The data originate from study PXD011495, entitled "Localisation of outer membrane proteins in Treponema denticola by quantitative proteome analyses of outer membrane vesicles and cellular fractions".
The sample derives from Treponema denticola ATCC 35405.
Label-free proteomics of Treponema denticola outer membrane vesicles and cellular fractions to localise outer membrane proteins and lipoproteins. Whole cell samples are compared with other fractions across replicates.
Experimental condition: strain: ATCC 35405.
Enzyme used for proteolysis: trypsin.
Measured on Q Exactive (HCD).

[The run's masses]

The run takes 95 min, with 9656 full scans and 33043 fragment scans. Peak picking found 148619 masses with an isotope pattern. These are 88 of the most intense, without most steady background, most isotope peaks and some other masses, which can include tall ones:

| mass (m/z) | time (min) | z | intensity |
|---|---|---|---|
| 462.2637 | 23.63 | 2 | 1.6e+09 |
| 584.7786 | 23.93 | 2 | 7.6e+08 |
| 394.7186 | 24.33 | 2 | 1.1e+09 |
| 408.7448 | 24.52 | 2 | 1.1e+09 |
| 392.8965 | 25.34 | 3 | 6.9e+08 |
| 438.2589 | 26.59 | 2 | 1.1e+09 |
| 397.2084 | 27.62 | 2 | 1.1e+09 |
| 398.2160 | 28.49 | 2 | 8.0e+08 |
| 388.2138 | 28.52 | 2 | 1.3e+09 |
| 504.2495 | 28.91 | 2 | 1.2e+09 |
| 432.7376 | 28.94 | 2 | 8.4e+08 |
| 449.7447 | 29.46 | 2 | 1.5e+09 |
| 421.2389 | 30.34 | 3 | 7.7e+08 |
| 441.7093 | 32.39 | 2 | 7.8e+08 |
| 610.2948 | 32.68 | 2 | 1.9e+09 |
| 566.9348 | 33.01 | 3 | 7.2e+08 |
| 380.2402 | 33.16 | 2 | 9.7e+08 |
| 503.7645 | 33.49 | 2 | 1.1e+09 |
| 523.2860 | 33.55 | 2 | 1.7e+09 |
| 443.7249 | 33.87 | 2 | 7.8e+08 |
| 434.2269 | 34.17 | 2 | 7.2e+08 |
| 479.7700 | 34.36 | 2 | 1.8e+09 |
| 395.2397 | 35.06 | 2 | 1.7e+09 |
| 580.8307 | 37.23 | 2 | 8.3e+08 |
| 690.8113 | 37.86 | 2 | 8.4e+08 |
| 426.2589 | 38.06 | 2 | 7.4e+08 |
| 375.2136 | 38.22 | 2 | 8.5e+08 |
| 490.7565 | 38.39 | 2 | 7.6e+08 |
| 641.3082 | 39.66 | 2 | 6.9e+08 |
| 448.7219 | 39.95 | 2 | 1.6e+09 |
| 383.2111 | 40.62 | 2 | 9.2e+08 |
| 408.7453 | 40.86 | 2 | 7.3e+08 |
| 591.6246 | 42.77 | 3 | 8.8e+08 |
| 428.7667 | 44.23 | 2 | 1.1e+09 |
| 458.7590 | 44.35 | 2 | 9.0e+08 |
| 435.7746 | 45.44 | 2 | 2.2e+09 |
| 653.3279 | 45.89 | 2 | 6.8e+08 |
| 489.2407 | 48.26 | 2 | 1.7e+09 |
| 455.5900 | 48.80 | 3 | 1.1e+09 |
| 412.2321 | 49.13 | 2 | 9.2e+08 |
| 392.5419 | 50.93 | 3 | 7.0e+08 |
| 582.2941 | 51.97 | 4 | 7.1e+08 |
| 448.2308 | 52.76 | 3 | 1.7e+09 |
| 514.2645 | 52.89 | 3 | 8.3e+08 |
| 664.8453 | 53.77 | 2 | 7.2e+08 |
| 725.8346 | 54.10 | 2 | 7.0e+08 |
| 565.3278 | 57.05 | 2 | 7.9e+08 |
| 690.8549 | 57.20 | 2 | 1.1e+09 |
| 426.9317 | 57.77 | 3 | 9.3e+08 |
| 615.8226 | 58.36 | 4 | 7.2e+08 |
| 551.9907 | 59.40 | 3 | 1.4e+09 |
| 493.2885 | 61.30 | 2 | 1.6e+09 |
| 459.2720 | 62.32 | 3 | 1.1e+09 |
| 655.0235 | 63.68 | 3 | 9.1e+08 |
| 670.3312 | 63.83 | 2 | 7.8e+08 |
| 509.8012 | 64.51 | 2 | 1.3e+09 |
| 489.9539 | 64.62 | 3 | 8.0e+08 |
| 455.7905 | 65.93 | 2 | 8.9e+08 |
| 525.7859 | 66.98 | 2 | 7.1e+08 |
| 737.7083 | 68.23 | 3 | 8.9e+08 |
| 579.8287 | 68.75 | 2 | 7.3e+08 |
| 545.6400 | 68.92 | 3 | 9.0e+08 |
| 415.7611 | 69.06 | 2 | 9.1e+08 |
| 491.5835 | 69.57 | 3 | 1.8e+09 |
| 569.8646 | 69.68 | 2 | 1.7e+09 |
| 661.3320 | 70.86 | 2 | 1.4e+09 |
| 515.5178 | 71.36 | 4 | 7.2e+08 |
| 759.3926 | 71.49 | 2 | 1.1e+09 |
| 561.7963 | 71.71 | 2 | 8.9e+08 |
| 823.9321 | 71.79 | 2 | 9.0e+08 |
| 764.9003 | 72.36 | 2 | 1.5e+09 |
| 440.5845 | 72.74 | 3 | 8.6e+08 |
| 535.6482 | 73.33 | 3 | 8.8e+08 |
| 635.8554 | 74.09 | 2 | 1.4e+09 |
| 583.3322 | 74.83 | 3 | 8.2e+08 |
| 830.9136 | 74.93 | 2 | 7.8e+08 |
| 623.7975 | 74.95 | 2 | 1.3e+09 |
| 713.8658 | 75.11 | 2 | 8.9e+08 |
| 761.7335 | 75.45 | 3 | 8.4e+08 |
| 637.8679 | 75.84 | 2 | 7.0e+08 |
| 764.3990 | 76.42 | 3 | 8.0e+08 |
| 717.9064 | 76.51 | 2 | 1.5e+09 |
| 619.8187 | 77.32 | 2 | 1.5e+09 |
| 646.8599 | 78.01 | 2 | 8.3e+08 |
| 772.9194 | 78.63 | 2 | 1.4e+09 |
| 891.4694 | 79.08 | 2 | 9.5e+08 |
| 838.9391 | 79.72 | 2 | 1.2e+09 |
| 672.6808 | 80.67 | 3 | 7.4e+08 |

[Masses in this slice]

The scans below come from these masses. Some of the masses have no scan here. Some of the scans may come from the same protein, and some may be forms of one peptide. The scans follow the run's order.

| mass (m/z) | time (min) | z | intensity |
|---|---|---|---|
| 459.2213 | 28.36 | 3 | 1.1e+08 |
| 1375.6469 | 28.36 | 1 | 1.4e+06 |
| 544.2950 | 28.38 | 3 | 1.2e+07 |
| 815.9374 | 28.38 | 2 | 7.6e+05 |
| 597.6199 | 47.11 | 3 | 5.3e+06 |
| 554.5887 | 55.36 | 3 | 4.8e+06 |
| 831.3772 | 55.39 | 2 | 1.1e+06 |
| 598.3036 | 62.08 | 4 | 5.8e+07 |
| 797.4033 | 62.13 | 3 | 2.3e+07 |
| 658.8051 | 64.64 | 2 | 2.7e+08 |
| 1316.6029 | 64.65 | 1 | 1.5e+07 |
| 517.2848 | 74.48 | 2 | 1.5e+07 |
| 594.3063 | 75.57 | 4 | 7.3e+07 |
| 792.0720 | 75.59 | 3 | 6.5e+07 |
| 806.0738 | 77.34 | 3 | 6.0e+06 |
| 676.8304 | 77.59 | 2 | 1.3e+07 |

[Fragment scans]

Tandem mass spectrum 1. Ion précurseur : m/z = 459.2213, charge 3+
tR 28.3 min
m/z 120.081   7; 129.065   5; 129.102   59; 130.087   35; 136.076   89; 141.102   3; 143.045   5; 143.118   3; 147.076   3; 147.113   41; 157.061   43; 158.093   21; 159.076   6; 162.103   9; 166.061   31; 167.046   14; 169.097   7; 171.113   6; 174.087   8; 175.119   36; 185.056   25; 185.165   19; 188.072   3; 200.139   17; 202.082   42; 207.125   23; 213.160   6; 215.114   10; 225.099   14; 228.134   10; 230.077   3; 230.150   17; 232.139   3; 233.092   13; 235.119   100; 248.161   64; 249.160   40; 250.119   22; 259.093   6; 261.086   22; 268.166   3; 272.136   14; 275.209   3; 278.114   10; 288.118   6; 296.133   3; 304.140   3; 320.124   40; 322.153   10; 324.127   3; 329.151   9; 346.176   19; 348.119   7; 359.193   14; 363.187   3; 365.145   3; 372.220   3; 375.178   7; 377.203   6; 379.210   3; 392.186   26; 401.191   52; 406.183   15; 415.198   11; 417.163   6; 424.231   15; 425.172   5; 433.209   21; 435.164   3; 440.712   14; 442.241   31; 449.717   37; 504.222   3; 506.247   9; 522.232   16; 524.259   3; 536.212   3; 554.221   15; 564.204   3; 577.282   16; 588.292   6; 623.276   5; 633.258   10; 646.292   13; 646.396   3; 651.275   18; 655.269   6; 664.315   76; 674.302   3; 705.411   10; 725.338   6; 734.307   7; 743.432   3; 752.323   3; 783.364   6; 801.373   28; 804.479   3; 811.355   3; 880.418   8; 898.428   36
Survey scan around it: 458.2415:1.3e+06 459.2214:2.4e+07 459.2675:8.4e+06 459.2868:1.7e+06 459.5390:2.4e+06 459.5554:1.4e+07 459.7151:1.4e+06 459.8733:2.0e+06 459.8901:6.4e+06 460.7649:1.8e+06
Rank 1: SNYIPHSAEETK
Conf.: 0.99
From: Glycine cleavage system P protein, subunit 1 (gcvP1, Q73M84)
Identified fragments: 129.10 (y(1)-H2O) | 130.09 (y(1)-NH3) | 136.08 (Y immonium) | 147.11 (y(1)) | 159.08 (internal-SA) | 174.09 (a(2)) | 185.06 (b(2)-NH3) | 202.08 (b(2)) | 207.13 (internal-PH-CO) | 225.10 (internal-HS) | 230.15 (y(2)-H2O) | 235.12 (internal-PH) | 248.16 (y(2)) | 250.12 (internal-NY-CO) | 259.09 (internal-EE) | 278.11 (internal-NY) | 288.12 (internal-SAE) | 296.13 (internal-HSA) | 304.14 (internal-PHS-H2O) | 322.15 (internal-PHS) | 348.12 (b(3)-NH3) | 359.19 (y(3)-H2O) | 365.15 (b(3)) | 377.20 (y(3)) | 392.19 (y(7)-H2O²⁺) | 401.19 (y(7)²⁺) | 417.16 (internal-SAEE) | 440.71 (y(8)-H2O²⁺) | 449.72 (y(8)²⁺) | 506.25 (y(4)) | 522.23 (internal-PHSAE) | 577.28 (y(5)) | 651.28 (internal-PHSAEE) | 664.32 (y(6)) | 783.36 (y(7)-H2O) | 801.37 (y(7)) | 880.42 (y(8)-H2O) | 898.43 (y(8))

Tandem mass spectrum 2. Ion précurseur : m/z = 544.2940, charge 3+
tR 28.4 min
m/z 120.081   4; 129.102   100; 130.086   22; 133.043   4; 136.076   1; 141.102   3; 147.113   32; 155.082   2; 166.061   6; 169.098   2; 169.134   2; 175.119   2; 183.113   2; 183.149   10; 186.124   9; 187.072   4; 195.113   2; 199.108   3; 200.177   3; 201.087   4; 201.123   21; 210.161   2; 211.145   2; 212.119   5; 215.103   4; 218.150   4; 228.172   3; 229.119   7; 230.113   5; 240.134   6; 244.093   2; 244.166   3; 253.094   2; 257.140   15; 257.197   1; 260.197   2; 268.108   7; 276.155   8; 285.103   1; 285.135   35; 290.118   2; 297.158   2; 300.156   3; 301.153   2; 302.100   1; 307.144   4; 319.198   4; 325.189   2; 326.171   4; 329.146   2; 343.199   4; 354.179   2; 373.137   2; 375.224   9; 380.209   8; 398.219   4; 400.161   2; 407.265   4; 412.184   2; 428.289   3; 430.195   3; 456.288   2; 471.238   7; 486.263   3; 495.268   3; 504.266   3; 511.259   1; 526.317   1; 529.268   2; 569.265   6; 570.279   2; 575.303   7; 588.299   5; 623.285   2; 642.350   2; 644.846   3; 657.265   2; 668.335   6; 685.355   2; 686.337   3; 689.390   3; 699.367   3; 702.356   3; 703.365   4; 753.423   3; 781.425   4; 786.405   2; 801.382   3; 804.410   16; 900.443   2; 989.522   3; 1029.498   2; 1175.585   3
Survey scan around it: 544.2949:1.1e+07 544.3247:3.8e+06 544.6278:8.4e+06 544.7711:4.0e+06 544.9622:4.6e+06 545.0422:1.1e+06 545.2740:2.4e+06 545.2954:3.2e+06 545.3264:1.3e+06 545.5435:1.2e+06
Rank 1: KVDIGEGKTQAEVEK
Conf.: 0.99
From: Glycine cleavage system P protein, subunit 1 (gcvP1, Q73M84)
Identified fragments: 129.10 (y(1)-H2O) | 130.09 (y(1)-NH3) | 147.11 (y(1)) | 200.18 (a(2)) | 210.16 (b(2)-H2O) | 211.15 (b(2)-NH3) | 228.17 (b(2)) | 244.09 (internal-GEG) | 276.16 (y(2)) | 300.16 (internal-IGE) | 301.15 (internal-TQA) | 325.19 (b(3)-H2O) | 326.17 (b(3)-NH3) | 329.15 (internal-QAE) | 343.20 (b(3)) | 375.22 (y(3)) | 428.29 (a(4)) | 430.20 (internal-TQAE) | 456.29 (b(4)) | 495.27 (y(9)²⁺) | 504.27 (y(4)) | 575.30 (y(5)) | 588.30 (y(11)²⁺) | 642.35 (b(6)) | 644.85 (y(12)²⁺) | 685.36 (y(6)-H2O) | 686.34 (y(6)-NH3) | 699.37 (b(7)) | 702.36 (y(13)²⁺) | 703.37 (y(6)) | 786.41 (y(7)-H2O) | 804.41 (y(7)) | 989.52 (y(9)) | 1175.59 (y(11))

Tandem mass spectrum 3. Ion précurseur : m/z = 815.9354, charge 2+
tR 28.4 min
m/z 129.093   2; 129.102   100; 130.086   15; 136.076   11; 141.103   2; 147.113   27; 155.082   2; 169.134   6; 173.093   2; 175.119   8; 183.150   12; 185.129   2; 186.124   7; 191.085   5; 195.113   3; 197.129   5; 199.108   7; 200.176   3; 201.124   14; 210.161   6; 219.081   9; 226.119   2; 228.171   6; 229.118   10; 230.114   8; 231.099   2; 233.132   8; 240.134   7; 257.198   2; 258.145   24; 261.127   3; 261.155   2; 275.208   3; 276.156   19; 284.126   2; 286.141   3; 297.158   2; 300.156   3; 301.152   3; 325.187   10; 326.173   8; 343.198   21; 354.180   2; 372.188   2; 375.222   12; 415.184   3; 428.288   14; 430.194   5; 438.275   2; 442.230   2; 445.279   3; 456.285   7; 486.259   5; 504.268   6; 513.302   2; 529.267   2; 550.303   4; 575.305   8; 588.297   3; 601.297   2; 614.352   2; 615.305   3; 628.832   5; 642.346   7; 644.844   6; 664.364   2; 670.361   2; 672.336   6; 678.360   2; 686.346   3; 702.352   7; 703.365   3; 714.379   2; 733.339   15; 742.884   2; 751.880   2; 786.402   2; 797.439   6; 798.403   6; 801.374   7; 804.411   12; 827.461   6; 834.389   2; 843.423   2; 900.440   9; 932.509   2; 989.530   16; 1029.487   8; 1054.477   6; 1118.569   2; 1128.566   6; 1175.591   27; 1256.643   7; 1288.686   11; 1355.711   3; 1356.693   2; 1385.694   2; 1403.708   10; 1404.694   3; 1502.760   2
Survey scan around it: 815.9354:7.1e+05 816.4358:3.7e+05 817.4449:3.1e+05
Same neutral mass as scan 2, in a different charge state and at about the same time. Shared peaks include scan 2's y(5), y(6), y(7), y(9), y(11), y(11)²⁺, y(12)²⁺ and y(13)²⁺.
Rank 1: KVDIGEGKTQAEVEK
Conf.: 0.99
From: Glycine cleavage system P protein, subunit 1 (gcvP1, Q73M84)
Identified fragments: 129.10 (y(1)-H2O) | 130.09 (y(1)-NH3) | 147.11 (y(1)) | 186.12 (internal-GK) | 200.18 (a(2)) | 201.12 (internal-DI-CO) | 210.16 (b(2)-H2O) | 228.17 (b(2)) | 229.12 (internal-DI) | 230.11 (internal-TQ) | 258.15 (y(2)-H2O) | 276.16 (y(2)) | 286.14 (internal-DIG) | 300.16 (internal-IGE) | 301.15 (internal-TQA) | 325.19 (b(3)-H2O) | 326.17 (b(3)-NH3) | 343.20 (b(3)) | 372.19 (internal-GEGK) | 375.22 (y(3)) | 415.18 (internal-DIGE) | 428.29 (a(4)) | 430.19 (internal-TQAE) | 438.28 (b(4)-H2O) | 456.29 (b(4)) | 486.26 (y(4)-H2O) | 504.27 (y(4)) | 513.30 (b(5)) | 575.31 (y(5)) | 588.30 (y(11)²⁺) | 614.35 (a(6)) | 628.83 (b(12)²⁺) | 642.35 (b(6)) | 644.84 (y(12)²⁺) | 678.36 (b(13)²⁺) | 686.35 (y(6)-NH3) | 702.35 (y(13)²⁺) | 703.37 (y(6)) | 742.88 (b(14)²⁺) | 751.88 (y(14)²⁺) | 786.40 (y(7)-H2O) | 804.41 (y(7)) | 827.46 (b(8)) | 932.51 (y(8)) | 989.53 (y(9)) | 1118.57 (y(10)) | 1175.59 (y(11)) | 1256.64 (b(12)) | 1288.69 (y(12)) | 1355.71 (b(13)) | 1385.69 (y(13)-H2O) | 1403.71 (y(13)) | 1502.76 (y(14))

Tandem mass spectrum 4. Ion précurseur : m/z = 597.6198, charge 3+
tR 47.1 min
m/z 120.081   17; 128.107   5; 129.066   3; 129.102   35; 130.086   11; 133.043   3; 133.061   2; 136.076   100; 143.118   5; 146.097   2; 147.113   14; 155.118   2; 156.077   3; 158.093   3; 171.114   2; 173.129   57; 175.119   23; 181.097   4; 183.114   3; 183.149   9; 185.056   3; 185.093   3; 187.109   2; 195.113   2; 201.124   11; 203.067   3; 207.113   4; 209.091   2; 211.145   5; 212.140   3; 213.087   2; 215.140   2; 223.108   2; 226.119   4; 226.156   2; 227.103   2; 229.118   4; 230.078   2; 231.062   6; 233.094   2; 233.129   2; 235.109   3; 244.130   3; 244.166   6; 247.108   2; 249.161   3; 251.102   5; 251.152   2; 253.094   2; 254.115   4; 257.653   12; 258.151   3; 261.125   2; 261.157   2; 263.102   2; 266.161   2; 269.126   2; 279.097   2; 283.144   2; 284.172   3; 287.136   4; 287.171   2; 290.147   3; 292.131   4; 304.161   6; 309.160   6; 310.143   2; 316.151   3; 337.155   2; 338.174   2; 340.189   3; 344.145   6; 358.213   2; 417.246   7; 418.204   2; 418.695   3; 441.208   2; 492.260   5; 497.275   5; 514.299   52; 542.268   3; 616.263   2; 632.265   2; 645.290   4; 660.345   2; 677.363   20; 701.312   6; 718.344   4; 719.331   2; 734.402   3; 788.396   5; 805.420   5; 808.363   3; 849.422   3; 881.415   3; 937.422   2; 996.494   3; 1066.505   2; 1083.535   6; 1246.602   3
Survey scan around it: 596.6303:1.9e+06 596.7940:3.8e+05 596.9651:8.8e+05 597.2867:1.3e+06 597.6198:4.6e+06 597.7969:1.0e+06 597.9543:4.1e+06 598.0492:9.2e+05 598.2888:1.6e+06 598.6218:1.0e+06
Rank 1: SIDDLYSFDNKGC[Carbamidomethyl]KK picked at isotope +1
Conf.: 0.95
From: Glycine cleavage system P protein, subunit 1 (gcvP1, Q73M84)
Identified fragments: 120.08 (F immonium) | 129.10 (y(1)-H2O) | 130.09 (y(1)-NH3) | 133.04 (C(cam) immonium) | 136.08 (Y immonium) | 147.11 (y(1)) | 173.13 (a(2)) | 183.11 (b(2)-H2O) | 201.12 (b(2)) | 316.15 (b(3)) | 344.15 (internal-IDD) | 492.26 (y(4)) | 542.27 (y(9)²⁺) | 734.40 (y(6)) | 849.42 (y(7)) | 996.49 (y(8)) | 1066.51 (y(9)-NH3) | 1083.54 (y(9)) | 1246.60 (y(10))

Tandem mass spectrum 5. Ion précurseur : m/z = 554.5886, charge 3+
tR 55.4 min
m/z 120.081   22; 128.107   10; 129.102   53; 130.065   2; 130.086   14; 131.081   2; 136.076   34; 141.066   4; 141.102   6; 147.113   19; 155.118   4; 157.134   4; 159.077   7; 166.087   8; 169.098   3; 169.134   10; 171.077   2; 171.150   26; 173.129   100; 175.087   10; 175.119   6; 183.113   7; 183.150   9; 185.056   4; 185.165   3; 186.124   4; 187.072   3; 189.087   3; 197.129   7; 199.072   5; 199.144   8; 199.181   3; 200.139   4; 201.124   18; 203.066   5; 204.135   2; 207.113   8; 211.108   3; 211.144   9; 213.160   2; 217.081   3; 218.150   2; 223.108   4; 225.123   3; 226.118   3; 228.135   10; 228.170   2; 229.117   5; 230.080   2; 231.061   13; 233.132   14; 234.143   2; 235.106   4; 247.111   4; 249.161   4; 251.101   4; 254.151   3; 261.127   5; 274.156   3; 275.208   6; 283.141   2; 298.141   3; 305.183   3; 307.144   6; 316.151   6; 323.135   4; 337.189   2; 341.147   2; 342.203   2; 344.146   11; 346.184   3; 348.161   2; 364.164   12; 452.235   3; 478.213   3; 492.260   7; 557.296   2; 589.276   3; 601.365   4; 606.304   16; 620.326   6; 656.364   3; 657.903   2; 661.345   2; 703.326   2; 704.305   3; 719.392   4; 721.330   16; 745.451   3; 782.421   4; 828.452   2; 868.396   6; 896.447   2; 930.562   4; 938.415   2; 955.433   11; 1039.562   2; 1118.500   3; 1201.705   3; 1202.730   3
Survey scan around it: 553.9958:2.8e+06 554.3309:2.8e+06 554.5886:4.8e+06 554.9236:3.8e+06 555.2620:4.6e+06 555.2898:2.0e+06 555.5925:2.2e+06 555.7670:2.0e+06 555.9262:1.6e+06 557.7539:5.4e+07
Rank 1: SIDDLYSFDNKGC[Carbamidomethyl]K
Conf.: 0.99
From: Glycine cleavage system P protein, subunit 1 (gcvP1, Q73M84)
Identified fragments: 120.08 (F immonium) | 129.10 (y(1)-H2O) | 130.09 (y(1)-NH3) | 136.08 (Y immonium) | 147.11 (y(1)) | 173.13 (a(2)) | 183.11 (b(2)-H2O) | 186.12 (internal-KG) | 201.12 (b(2)) | 203.07 (internal-DD-CO) | 207.11 (internal-SF-CO) | 223.11 (internal-YS-CO) | 229.12 (internal-ID) | 231.06 (internal-DD) | 235.11 (internal-SF) | 251.10 (internal-YS) | 298.14 (b(3)-H2O) | 307.14 (y(2)) | 316.15 (b(3)) | 344.15 (internal-IDD) | 364.16 (y(3)) | 492.26 (y(4)) | 589.28 (y(5)-NH3) | 606.30 (y(5)) | 703.33 (y(6)-H2O) | 704.31 (y(6)-NH3) | 721.33 (y(6)) | 868.40 (y(7)) | 955.43 (y(8)) | 1118.50 (y(9))

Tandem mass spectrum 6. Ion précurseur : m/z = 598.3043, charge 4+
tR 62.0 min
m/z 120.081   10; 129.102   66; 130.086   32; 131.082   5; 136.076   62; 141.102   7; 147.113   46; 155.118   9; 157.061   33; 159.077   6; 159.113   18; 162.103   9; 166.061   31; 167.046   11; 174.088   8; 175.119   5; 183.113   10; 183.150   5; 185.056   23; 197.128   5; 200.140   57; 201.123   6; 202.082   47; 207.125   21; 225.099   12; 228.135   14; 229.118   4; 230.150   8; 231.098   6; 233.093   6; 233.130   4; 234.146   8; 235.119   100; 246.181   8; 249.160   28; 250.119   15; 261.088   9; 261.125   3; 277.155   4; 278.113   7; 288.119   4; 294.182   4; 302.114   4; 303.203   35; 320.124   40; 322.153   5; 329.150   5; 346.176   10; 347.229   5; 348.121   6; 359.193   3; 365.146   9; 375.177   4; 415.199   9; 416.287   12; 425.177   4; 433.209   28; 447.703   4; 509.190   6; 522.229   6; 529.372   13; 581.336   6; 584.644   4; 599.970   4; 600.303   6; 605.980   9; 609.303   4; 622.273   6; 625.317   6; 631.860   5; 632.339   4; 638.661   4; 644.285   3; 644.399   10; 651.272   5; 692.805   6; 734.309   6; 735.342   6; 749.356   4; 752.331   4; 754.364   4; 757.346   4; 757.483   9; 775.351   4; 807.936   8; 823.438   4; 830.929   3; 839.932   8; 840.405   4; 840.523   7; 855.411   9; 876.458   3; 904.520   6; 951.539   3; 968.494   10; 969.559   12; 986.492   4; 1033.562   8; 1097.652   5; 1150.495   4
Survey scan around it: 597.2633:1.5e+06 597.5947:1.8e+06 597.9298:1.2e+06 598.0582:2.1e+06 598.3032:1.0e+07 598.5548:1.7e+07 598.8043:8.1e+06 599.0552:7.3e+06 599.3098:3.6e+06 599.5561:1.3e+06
Compared with scan 1, the neutral mass is about 1014.55 Da heavier. Recurring here: that scan's b(2), b(3) and y(1).
Rank 1: SNYIPHSAEETKEM[Oxidation]LDLIGVK
Conf.: 0.99
From: Glycine cleavage system P protein, subunit 1 (gcvP1, Q73M84)
Identified fragments: 129.10 (y(1)-H2O) | 130.09 (y(1)-NH3) | 136.08 (Y immonium) | 147.11 (y(1)) | 174.09 (a(2)) | 185.06 (b(2)-NH3) | 202.08 (b(2)) | 246.18 (y(2)) | 288.12 (internal-SAE) | 303.20 (y(3)) | 322.15 (internal-PHS) | 348.12 (b(3)-NH3) | 359.19 (internal-ETK) | 365.15 (b(3)) | 416.29 (y(4)) | 425.18 (internal-HSAE) | 522.23 (internal-PHSAE) | 529.37 (y(5)) | 581.34 (y(10)²⁺) | 605.98 (y(16)³⁺) | 631.86 (y(11)²⁺) | 644.40 (y(6)) | 651.27 (internal-PHSAEE) | 757.48 (y(7)) | 807.94 (y(15)-CH4SO²⁺) | 830.93 (y(15)-H2O²⁺) | 839.93 (y(15)²⁺) | 840.52 (y(8)-CH4SO) | 904.52 (y(8)) | 969.56 (y(9)-CH4SO) | 1033.56 (y(9)) | 1097.65 (y(10)-CH4SO)

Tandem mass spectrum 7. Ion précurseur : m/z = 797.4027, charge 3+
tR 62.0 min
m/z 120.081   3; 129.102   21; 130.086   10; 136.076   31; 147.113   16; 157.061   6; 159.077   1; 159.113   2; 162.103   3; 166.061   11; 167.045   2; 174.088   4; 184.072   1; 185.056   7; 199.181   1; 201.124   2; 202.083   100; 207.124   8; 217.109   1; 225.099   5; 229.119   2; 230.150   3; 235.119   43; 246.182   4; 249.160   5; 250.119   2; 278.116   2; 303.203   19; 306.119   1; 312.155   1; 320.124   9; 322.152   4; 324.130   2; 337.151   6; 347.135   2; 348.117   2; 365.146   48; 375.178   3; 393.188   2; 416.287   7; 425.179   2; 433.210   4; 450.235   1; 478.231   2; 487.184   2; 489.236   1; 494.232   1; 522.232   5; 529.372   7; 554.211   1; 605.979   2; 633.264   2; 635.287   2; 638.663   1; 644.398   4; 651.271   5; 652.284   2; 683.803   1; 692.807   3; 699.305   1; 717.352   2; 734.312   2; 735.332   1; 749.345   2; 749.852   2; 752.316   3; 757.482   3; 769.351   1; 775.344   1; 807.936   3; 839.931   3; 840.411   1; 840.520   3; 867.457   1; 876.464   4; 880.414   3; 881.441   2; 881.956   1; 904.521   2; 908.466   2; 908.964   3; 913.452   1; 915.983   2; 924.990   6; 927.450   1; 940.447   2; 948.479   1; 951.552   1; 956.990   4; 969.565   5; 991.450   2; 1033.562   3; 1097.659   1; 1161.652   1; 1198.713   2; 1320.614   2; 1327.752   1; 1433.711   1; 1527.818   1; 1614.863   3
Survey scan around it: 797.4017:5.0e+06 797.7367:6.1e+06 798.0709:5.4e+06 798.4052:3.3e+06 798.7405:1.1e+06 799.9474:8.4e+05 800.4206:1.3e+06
Same neutral mass as scan 6, at another charge and at about the same time. Recurring here: scan 6's y(3), y(4), y(5), y(6), y(7), y(8), y(9) and y(15)²⁺.
Rank 1: SNYIPHSAEETKEM[Oxidation]LDLIGVK
Conf.: 0.99
From: Glycine cleavage system P protein, subunit 1 (gcvP1, Q73M84)
Identified fragments: 129.10 (y(1)-H2O) | 130.09 (y(1)-NH3) | 136.08 (Y immonium) | 147.11 (y(1)) | 159.08 (internal-SA) | 174.09 (a(2)) | 184.07 (b(2)-H2O) | 185.06 (b(2)-NH3) | 201.12 (internal-LD-CO) | 202.08 (b(2)) | 207.12 (internal-PH-CO) | 225.10 (internal-HS) | 229.12 (internal-LD) | 230.15 (internal-TK) | 235.12 (internal-PH) | 246.18 (y(2)) | 250.12 (internal-NY-CO) | 278.12 (internal-NY) | 303.20 (y(3)) | 322.15 (internal-PHS) | 337.15 (a(3)) | 347.14 (b(3)-H2O) | 348.12 (b(3)-NH3) | 365.15 (b(3)) | 393.19 (internal-PHSA) | 416.29 (y(4)) | 425.18 (internal-HSAE) | 450.24 (a(4)) | 478.23 (b(4)) | 489.24 (internal-M[Oxidation]LDL) | 522.23 (internal-PHSAE) | 529.37 (y(5)) | 644.40 (y(6)) | 651.27 (internal-PHSAEE) | 735.33 (b(13)-NH3²⁺) | 757.48 (y(7)) | 807.94 (y(15)-CH4SO²⁺) | 839.93 (y(15)²⁺) | 840.52 (y(8)-CH4SO) | 876.46 (y(16)-CH4SO²⁺) | 904.52 (y(8)) | 908.47 (y(16)²⁺) | 908.96 (y(16)²⁺ 13C) | 924.99 (y(17)-CH4SO²⁺) | 948.48 (y(17)-NH3²⁺) | 956.99 (y(17)²⁺) | 969.57 (y(9)-CH4SO) | 1033.56 (y(9)) | 1097.66 (y(10)-CH4SO) | 1161.65 (y(10)) | 1198.71 (y(11)-CH4SO) | 1327.75 (y(12)-CH4SO) | 1614.86 (y(15)-CH4SO)

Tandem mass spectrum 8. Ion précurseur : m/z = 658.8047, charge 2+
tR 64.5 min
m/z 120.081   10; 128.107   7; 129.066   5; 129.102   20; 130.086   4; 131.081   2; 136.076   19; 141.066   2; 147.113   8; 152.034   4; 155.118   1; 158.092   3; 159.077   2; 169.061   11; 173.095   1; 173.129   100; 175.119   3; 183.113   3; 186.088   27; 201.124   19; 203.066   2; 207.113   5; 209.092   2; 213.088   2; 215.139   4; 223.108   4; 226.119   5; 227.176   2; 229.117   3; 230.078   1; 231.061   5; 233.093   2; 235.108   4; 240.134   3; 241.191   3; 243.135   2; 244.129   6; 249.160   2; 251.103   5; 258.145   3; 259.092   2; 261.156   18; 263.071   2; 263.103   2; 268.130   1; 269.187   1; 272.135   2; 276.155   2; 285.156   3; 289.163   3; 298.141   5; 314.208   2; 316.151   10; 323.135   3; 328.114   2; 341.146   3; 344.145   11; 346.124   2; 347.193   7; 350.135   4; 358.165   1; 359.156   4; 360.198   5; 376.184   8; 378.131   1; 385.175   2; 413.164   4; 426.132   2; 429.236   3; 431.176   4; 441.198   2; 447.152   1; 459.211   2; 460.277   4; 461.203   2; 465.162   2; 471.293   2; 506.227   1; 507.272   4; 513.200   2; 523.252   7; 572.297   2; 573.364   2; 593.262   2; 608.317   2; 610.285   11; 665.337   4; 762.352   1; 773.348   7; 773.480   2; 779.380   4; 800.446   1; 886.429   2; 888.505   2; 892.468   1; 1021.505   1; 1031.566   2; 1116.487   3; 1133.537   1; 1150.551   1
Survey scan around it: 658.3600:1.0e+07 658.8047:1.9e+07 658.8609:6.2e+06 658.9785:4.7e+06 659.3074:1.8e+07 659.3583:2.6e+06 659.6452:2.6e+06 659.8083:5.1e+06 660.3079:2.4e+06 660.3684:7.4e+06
Relative to scan 5, this peptide measures about 345.15 Da lighter. The peaks in common include that scan's b(2), b(3) and y(1). Shifted by that mass: scan 5's y(5) to 261.16 (y(2) here), y(6) to 376.18 (y(3) here), y(7) to 523.25 (y(4) here), y(8) to 610.29 (y(5) here), y(9) to 773.35 (y(6) here).
Rank 1: SIDDLYSFDNK
Conf.: 0.99
From: Glycine cleavage system P protein, subunit 1 (gcvP1, Q73M84)
Identified fragments: 120.08 (F immonium) | 129.10 (y(1)-H2O) | 130.09 (y(1)-NH3) | 136.08 (Y immonium) | 147.11 (y(1)) | 173.13 (a(2)) | 183.11 (b(2)-H2O) | 201.12 (b(2)) | 203.07 (internal-DD-CO) | 207.11 (internal-SF-CO) | 223.11 (internal-YS-CO) | 229.12 (internal-ID) | 230.08 (internal-DN) | 231.06 (internal-DD) | 233.09 (internal-YS-H2O) | 235.11 (internal-SF) | 244.13 (y(2)-NH3) | 251.10 (internal-YS) | 261.16 (y(2)) | 263.10 (internal-FD) | 298.14 (b(3)-H2O) | 316.15 (b(3)) | 344.15 (internal-IDD) | 350.14 (internal-SFD) | 359.16 (y(3)-NH3) | 376.18 (y(3)) | 413.16 (b(4)-H2O) | 431.18 (b(4)) | 506.23 (y(4)-NH3) | 513.20 (internal-YSFD) | 523.25 (y(4)) | 593.26 (y(5)-NH3) | 610.29 (y(5)) | 773.35 (y(6)) | 886.43 (y(7)) | 1116.49 (y(9))

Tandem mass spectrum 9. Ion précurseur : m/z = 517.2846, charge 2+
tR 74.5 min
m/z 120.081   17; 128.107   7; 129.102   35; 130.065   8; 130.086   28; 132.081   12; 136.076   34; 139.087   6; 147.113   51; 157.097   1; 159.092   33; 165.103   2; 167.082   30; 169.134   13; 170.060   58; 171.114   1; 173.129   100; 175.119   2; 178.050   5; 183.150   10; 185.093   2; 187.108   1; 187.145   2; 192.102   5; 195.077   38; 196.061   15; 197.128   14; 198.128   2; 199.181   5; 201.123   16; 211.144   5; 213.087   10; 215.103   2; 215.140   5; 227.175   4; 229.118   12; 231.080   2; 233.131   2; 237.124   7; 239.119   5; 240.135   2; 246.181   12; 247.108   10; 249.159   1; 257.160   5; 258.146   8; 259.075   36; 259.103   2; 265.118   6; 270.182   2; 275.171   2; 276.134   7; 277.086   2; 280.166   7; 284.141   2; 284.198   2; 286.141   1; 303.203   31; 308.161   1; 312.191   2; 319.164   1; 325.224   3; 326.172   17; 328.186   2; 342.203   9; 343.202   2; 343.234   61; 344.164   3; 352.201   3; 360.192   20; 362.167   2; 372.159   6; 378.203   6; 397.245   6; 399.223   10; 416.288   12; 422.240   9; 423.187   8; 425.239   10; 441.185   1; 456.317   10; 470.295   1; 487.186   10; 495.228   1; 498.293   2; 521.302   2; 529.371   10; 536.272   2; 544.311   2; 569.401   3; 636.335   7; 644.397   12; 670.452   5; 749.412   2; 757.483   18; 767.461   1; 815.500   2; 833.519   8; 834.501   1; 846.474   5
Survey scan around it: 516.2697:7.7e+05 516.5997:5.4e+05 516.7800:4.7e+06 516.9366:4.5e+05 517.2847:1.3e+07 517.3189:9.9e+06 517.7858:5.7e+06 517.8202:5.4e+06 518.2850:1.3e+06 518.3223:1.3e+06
Compared with scan 7, this peptide measures about 1356.63 Da lighter. Recurring here: that scan's y(1), y(2), y(3), y(4), y(5), y(6) and y(7).
Rank 1: EM[Oxidation]LDLIGVK
Conf.: 0.99
From: Glycine cleavage system P protein, subunit 1 (gcvP1, Q73M84)
Identified fragments: 129.10 (y(1)-H2O) | 130.09 (y(1)-NH3) | 147.11 (y(1)) | 213.09 (b(2)-CH4SO) | 246.18 (y(2)) | 259.08 (b(2)-H2O) | 270.18 (internal-IGV) | 277.09 (b(2)) | 284.20 (internal-LIG) | 303.20 (y(3)) | 326.17 (b(3)-CH4SO) | 342.20 (internal-LDL) | 372.16 (b(3)-H2O) | 399.22 (internal-DLIG) | 416.29 (y(4)) | 487.19 (b(4)-H2O) | 529.37 (y(5)) | 644.40 (y(6)) | 757.48 (y(7))

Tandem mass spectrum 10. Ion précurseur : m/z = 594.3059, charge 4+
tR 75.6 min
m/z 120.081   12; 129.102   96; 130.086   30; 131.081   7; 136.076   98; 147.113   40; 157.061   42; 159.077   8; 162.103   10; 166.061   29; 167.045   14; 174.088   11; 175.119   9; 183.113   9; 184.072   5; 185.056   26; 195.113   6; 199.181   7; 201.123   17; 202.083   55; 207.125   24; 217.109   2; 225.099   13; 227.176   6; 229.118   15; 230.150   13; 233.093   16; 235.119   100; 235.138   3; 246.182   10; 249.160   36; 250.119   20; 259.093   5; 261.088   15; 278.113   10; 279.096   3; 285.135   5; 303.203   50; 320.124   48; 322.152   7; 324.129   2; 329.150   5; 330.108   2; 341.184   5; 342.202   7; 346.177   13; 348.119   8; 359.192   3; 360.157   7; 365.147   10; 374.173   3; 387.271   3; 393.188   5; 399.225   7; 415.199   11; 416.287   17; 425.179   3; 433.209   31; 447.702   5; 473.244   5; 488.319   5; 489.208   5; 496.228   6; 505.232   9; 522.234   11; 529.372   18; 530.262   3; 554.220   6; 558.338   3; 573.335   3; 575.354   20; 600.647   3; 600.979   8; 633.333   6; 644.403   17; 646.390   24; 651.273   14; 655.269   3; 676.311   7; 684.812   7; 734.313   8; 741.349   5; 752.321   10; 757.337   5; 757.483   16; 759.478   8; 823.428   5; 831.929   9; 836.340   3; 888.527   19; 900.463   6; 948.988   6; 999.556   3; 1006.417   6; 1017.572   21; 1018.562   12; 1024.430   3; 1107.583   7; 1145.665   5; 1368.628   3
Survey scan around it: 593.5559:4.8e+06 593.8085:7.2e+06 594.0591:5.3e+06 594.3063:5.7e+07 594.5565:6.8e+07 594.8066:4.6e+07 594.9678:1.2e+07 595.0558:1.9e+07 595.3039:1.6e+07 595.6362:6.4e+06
Relative to scan 7, the neutral mass is about 15.99 Da lighter. Shared peaks include that scan's b(3), y(1), y(2), y(3), y(4), y(5), y(6) and y(7). Moved by the same mass, divided by the ion's charge: scan 7's y(8) to 888.53, y(9) to 1017.57, y(10) to 1145.67, y(15)²⁺ to 831.93, y(16)²⁺ to 900.46.
Rank 1: SNYIPHSAEETKEMLDLIGVK
Conf.: 0.99
From: Glycine cleavage system P protein, subunit 1 (gcvP1, Q73M84)
Identified fragments: 129.10 (y(1)-H2O) | 130.09 (y(1)-NH3) | 136.08 (Y immonium) | 147.11 (y(1)) | 174.09 (a(2)) | 184.07 (b(2)-H2O) | 185.06 (b(2)-NH3) | 202.08 (b(2)) | 246.18 (y(2)) | 303.20 (y(3)) | 322.15 (internal-PHS) | 341.18 (internal-ETK-H2O) | 342.20 (internal-LDL) | 348.12 (b(3)-NH3) | 359.19 (internal-ETK) | 360.16 (internal-MLD) | 365.15 (b(3)) | 374.17 (internal-EML) | 393.19 (internal-PHSA) | 399.23 (internal-DLIG) | 416.29 (y(4)) | 425.18 (internal-HSAE) | 473.24 (internal-MLDL) | 496.23 (b(13)³⁺) | 522.23 (internal-PHSAE) | 529.37 (y(5)) | 573.34 (y(10)²⁺) | 600.65 (y(16)³⁺) | 644.40 (y(6)) | 651.27 (internal-PHSAEE) | 757.48 (y(7)) | 823.43 (y(15)-NH3²⁺) | 831.93 (y(15)²⁺) | 888.53 (y(8)) | 900.46 (y(16)²⁺) | 948.99 (y(17)²⁺) | 999.56 (y(9)-H2O) | 1017.57 (y(9)) | 1145.67 (y(10))
Another precursor seems to contribute: YDLFHC[Carbamidomethyl]STLASTVLR (3+), giving 175.12 (y(1)) | 279.10 (b(2)) | 387.27 (y(3)) | 488.32 (y(4)) | 575.35 (y(5)) | 646.39 (y(6)) | 676.31 (b(5)) | 759.48 (y(7)) | 836.34 (b(6)) | 1107.58 (y(10))

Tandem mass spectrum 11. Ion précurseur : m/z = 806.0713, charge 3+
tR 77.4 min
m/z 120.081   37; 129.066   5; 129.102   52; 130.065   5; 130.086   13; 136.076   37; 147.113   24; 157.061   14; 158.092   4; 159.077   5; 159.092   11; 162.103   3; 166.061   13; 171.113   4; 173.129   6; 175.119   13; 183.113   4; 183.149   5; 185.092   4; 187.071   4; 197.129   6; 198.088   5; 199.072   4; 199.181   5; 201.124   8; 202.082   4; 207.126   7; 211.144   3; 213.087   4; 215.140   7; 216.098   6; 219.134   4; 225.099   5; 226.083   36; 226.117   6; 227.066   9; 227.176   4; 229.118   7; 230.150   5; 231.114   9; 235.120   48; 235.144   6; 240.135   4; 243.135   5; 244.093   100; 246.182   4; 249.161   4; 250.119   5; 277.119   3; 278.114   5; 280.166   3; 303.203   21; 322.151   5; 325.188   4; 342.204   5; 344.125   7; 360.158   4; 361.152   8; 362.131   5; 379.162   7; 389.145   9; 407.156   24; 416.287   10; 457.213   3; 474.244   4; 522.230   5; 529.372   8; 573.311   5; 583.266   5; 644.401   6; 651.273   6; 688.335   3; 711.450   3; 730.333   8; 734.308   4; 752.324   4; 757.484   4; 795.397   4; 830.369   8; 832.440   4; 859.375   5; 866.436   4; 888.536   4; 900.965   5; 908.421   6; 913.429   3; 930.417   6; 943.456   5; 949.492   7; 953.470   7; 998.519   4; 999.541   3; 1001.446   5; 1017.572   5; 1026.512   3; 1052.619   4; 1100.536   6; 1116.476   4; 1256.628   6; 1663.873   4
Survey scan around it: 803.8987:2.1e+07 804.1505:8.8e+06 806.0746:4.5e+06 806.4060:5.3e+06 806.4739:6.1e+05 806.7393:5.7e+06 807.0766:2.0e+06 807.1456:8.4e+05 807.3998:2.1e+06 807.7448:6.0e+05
Compared with scan 10, this peptide measures about 42.00 Da heavier. Shared peaks include that scan's y(1), y(2), y(3), y(4), y(5), y(6), y(7) and y(9).
Rank 1: [Acetyl]-SNYIPHSAEETKEMLDLIGVK
Conf.: 0.99
From: Glycine cleavage system P protein, subunit 1 (gcvP1, Q73M84)
Identified fragments: 129.10 (y(1)-H2O) | 130.09 (y(1)-NH3) | 136.08 (Y immonium) | 147.11 (y(1)) | 216.10 (a(2)) | 226.08 (b(2)-H2O) | 227.07 (b(2)-NH3) | 244.09 (b(2)) | 246.18 (y(2)) | 303.20 (y(3)) | 322.15 (internal-PHS) | 342.20 (internal-LDL) | 360.16 (internal-MLD) | 379.16 (a(3)) | 389.15 (b(3)-H2O) | 407.16 (b(3)) | 416.29 (y(4)) | 522.23 (internal-PHSAE) | 529.37 (y(5)) | 644.40 (y(6)) | 651.27 (internal-PHSAEE) | 757.48 (y(7)) | 830.37 (b(14)²⁺) | 1017.57 (y(9))

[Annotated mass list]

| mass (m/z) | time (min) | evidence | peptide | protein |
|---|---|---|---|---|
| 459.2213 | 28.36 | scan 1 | SNYIPHSAEETK | gcvP1 |
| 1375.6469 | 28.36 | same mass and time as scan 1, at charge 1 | SNYIPHSAEETK | gcvP1 |
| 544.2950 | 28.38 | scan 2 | KVDIGEGKTQAEVEK | gcvP1 |
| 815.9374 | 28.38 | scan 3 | KVDIGEGKTQAEVEK | gcvP1 |
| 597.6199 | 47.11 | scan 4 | SIDDLYSFDNKGC[Carbamidomethyl]KK picked at isotope +1 | gcvP1 |
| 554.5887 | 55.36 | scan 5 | SIDDLYSFDNKGC[Carbamidomethyl]K | gcvP1 |
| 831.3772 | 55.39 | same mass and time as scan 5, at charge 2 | SIDDLYSFDNKGC[Carbamidomethyl]K | gcvP1 |
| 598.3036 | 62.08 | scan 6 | SNYIPHSAEETKEM[Oxidation]LDLIGVK | gcvP1 |
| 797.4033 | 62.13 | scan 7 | SNYIPHSAEETKEM[Oxidation]LDLIGVK | gcvP1 |
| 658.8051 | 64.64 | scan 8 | SIDDLYSFDNK | gcvP1 |
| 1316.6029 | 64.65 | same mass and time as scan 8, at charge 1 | SIDDLYSFDNK | gcvP1 |
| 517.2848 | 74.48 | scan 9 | EM[Oxidation]LDLIGVK | gcvP1 |
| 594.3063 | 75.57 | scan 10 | SNYIPHSAEETKEMLDLIGVK | gcvP1 |
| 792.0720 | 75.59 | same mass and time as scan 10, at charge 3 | SNYIPHSAEETKEMLDLIGVK | gcvP1 |
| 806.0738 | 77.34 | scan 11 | [Acetyl]-SNYIPHSAEETKEMLDLIGVK | gcvP1 |
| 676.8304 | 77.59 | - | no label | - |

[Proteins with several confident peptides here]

- Scans 1, 2, 3, 4, 5, 6, 7, 8, 9, 10 and 11: 7 peptides of Glycine cleavage system P protein, subunit 1 (gcvP1, Q73M84). These scans cover residues 2-51 of its 434 residues.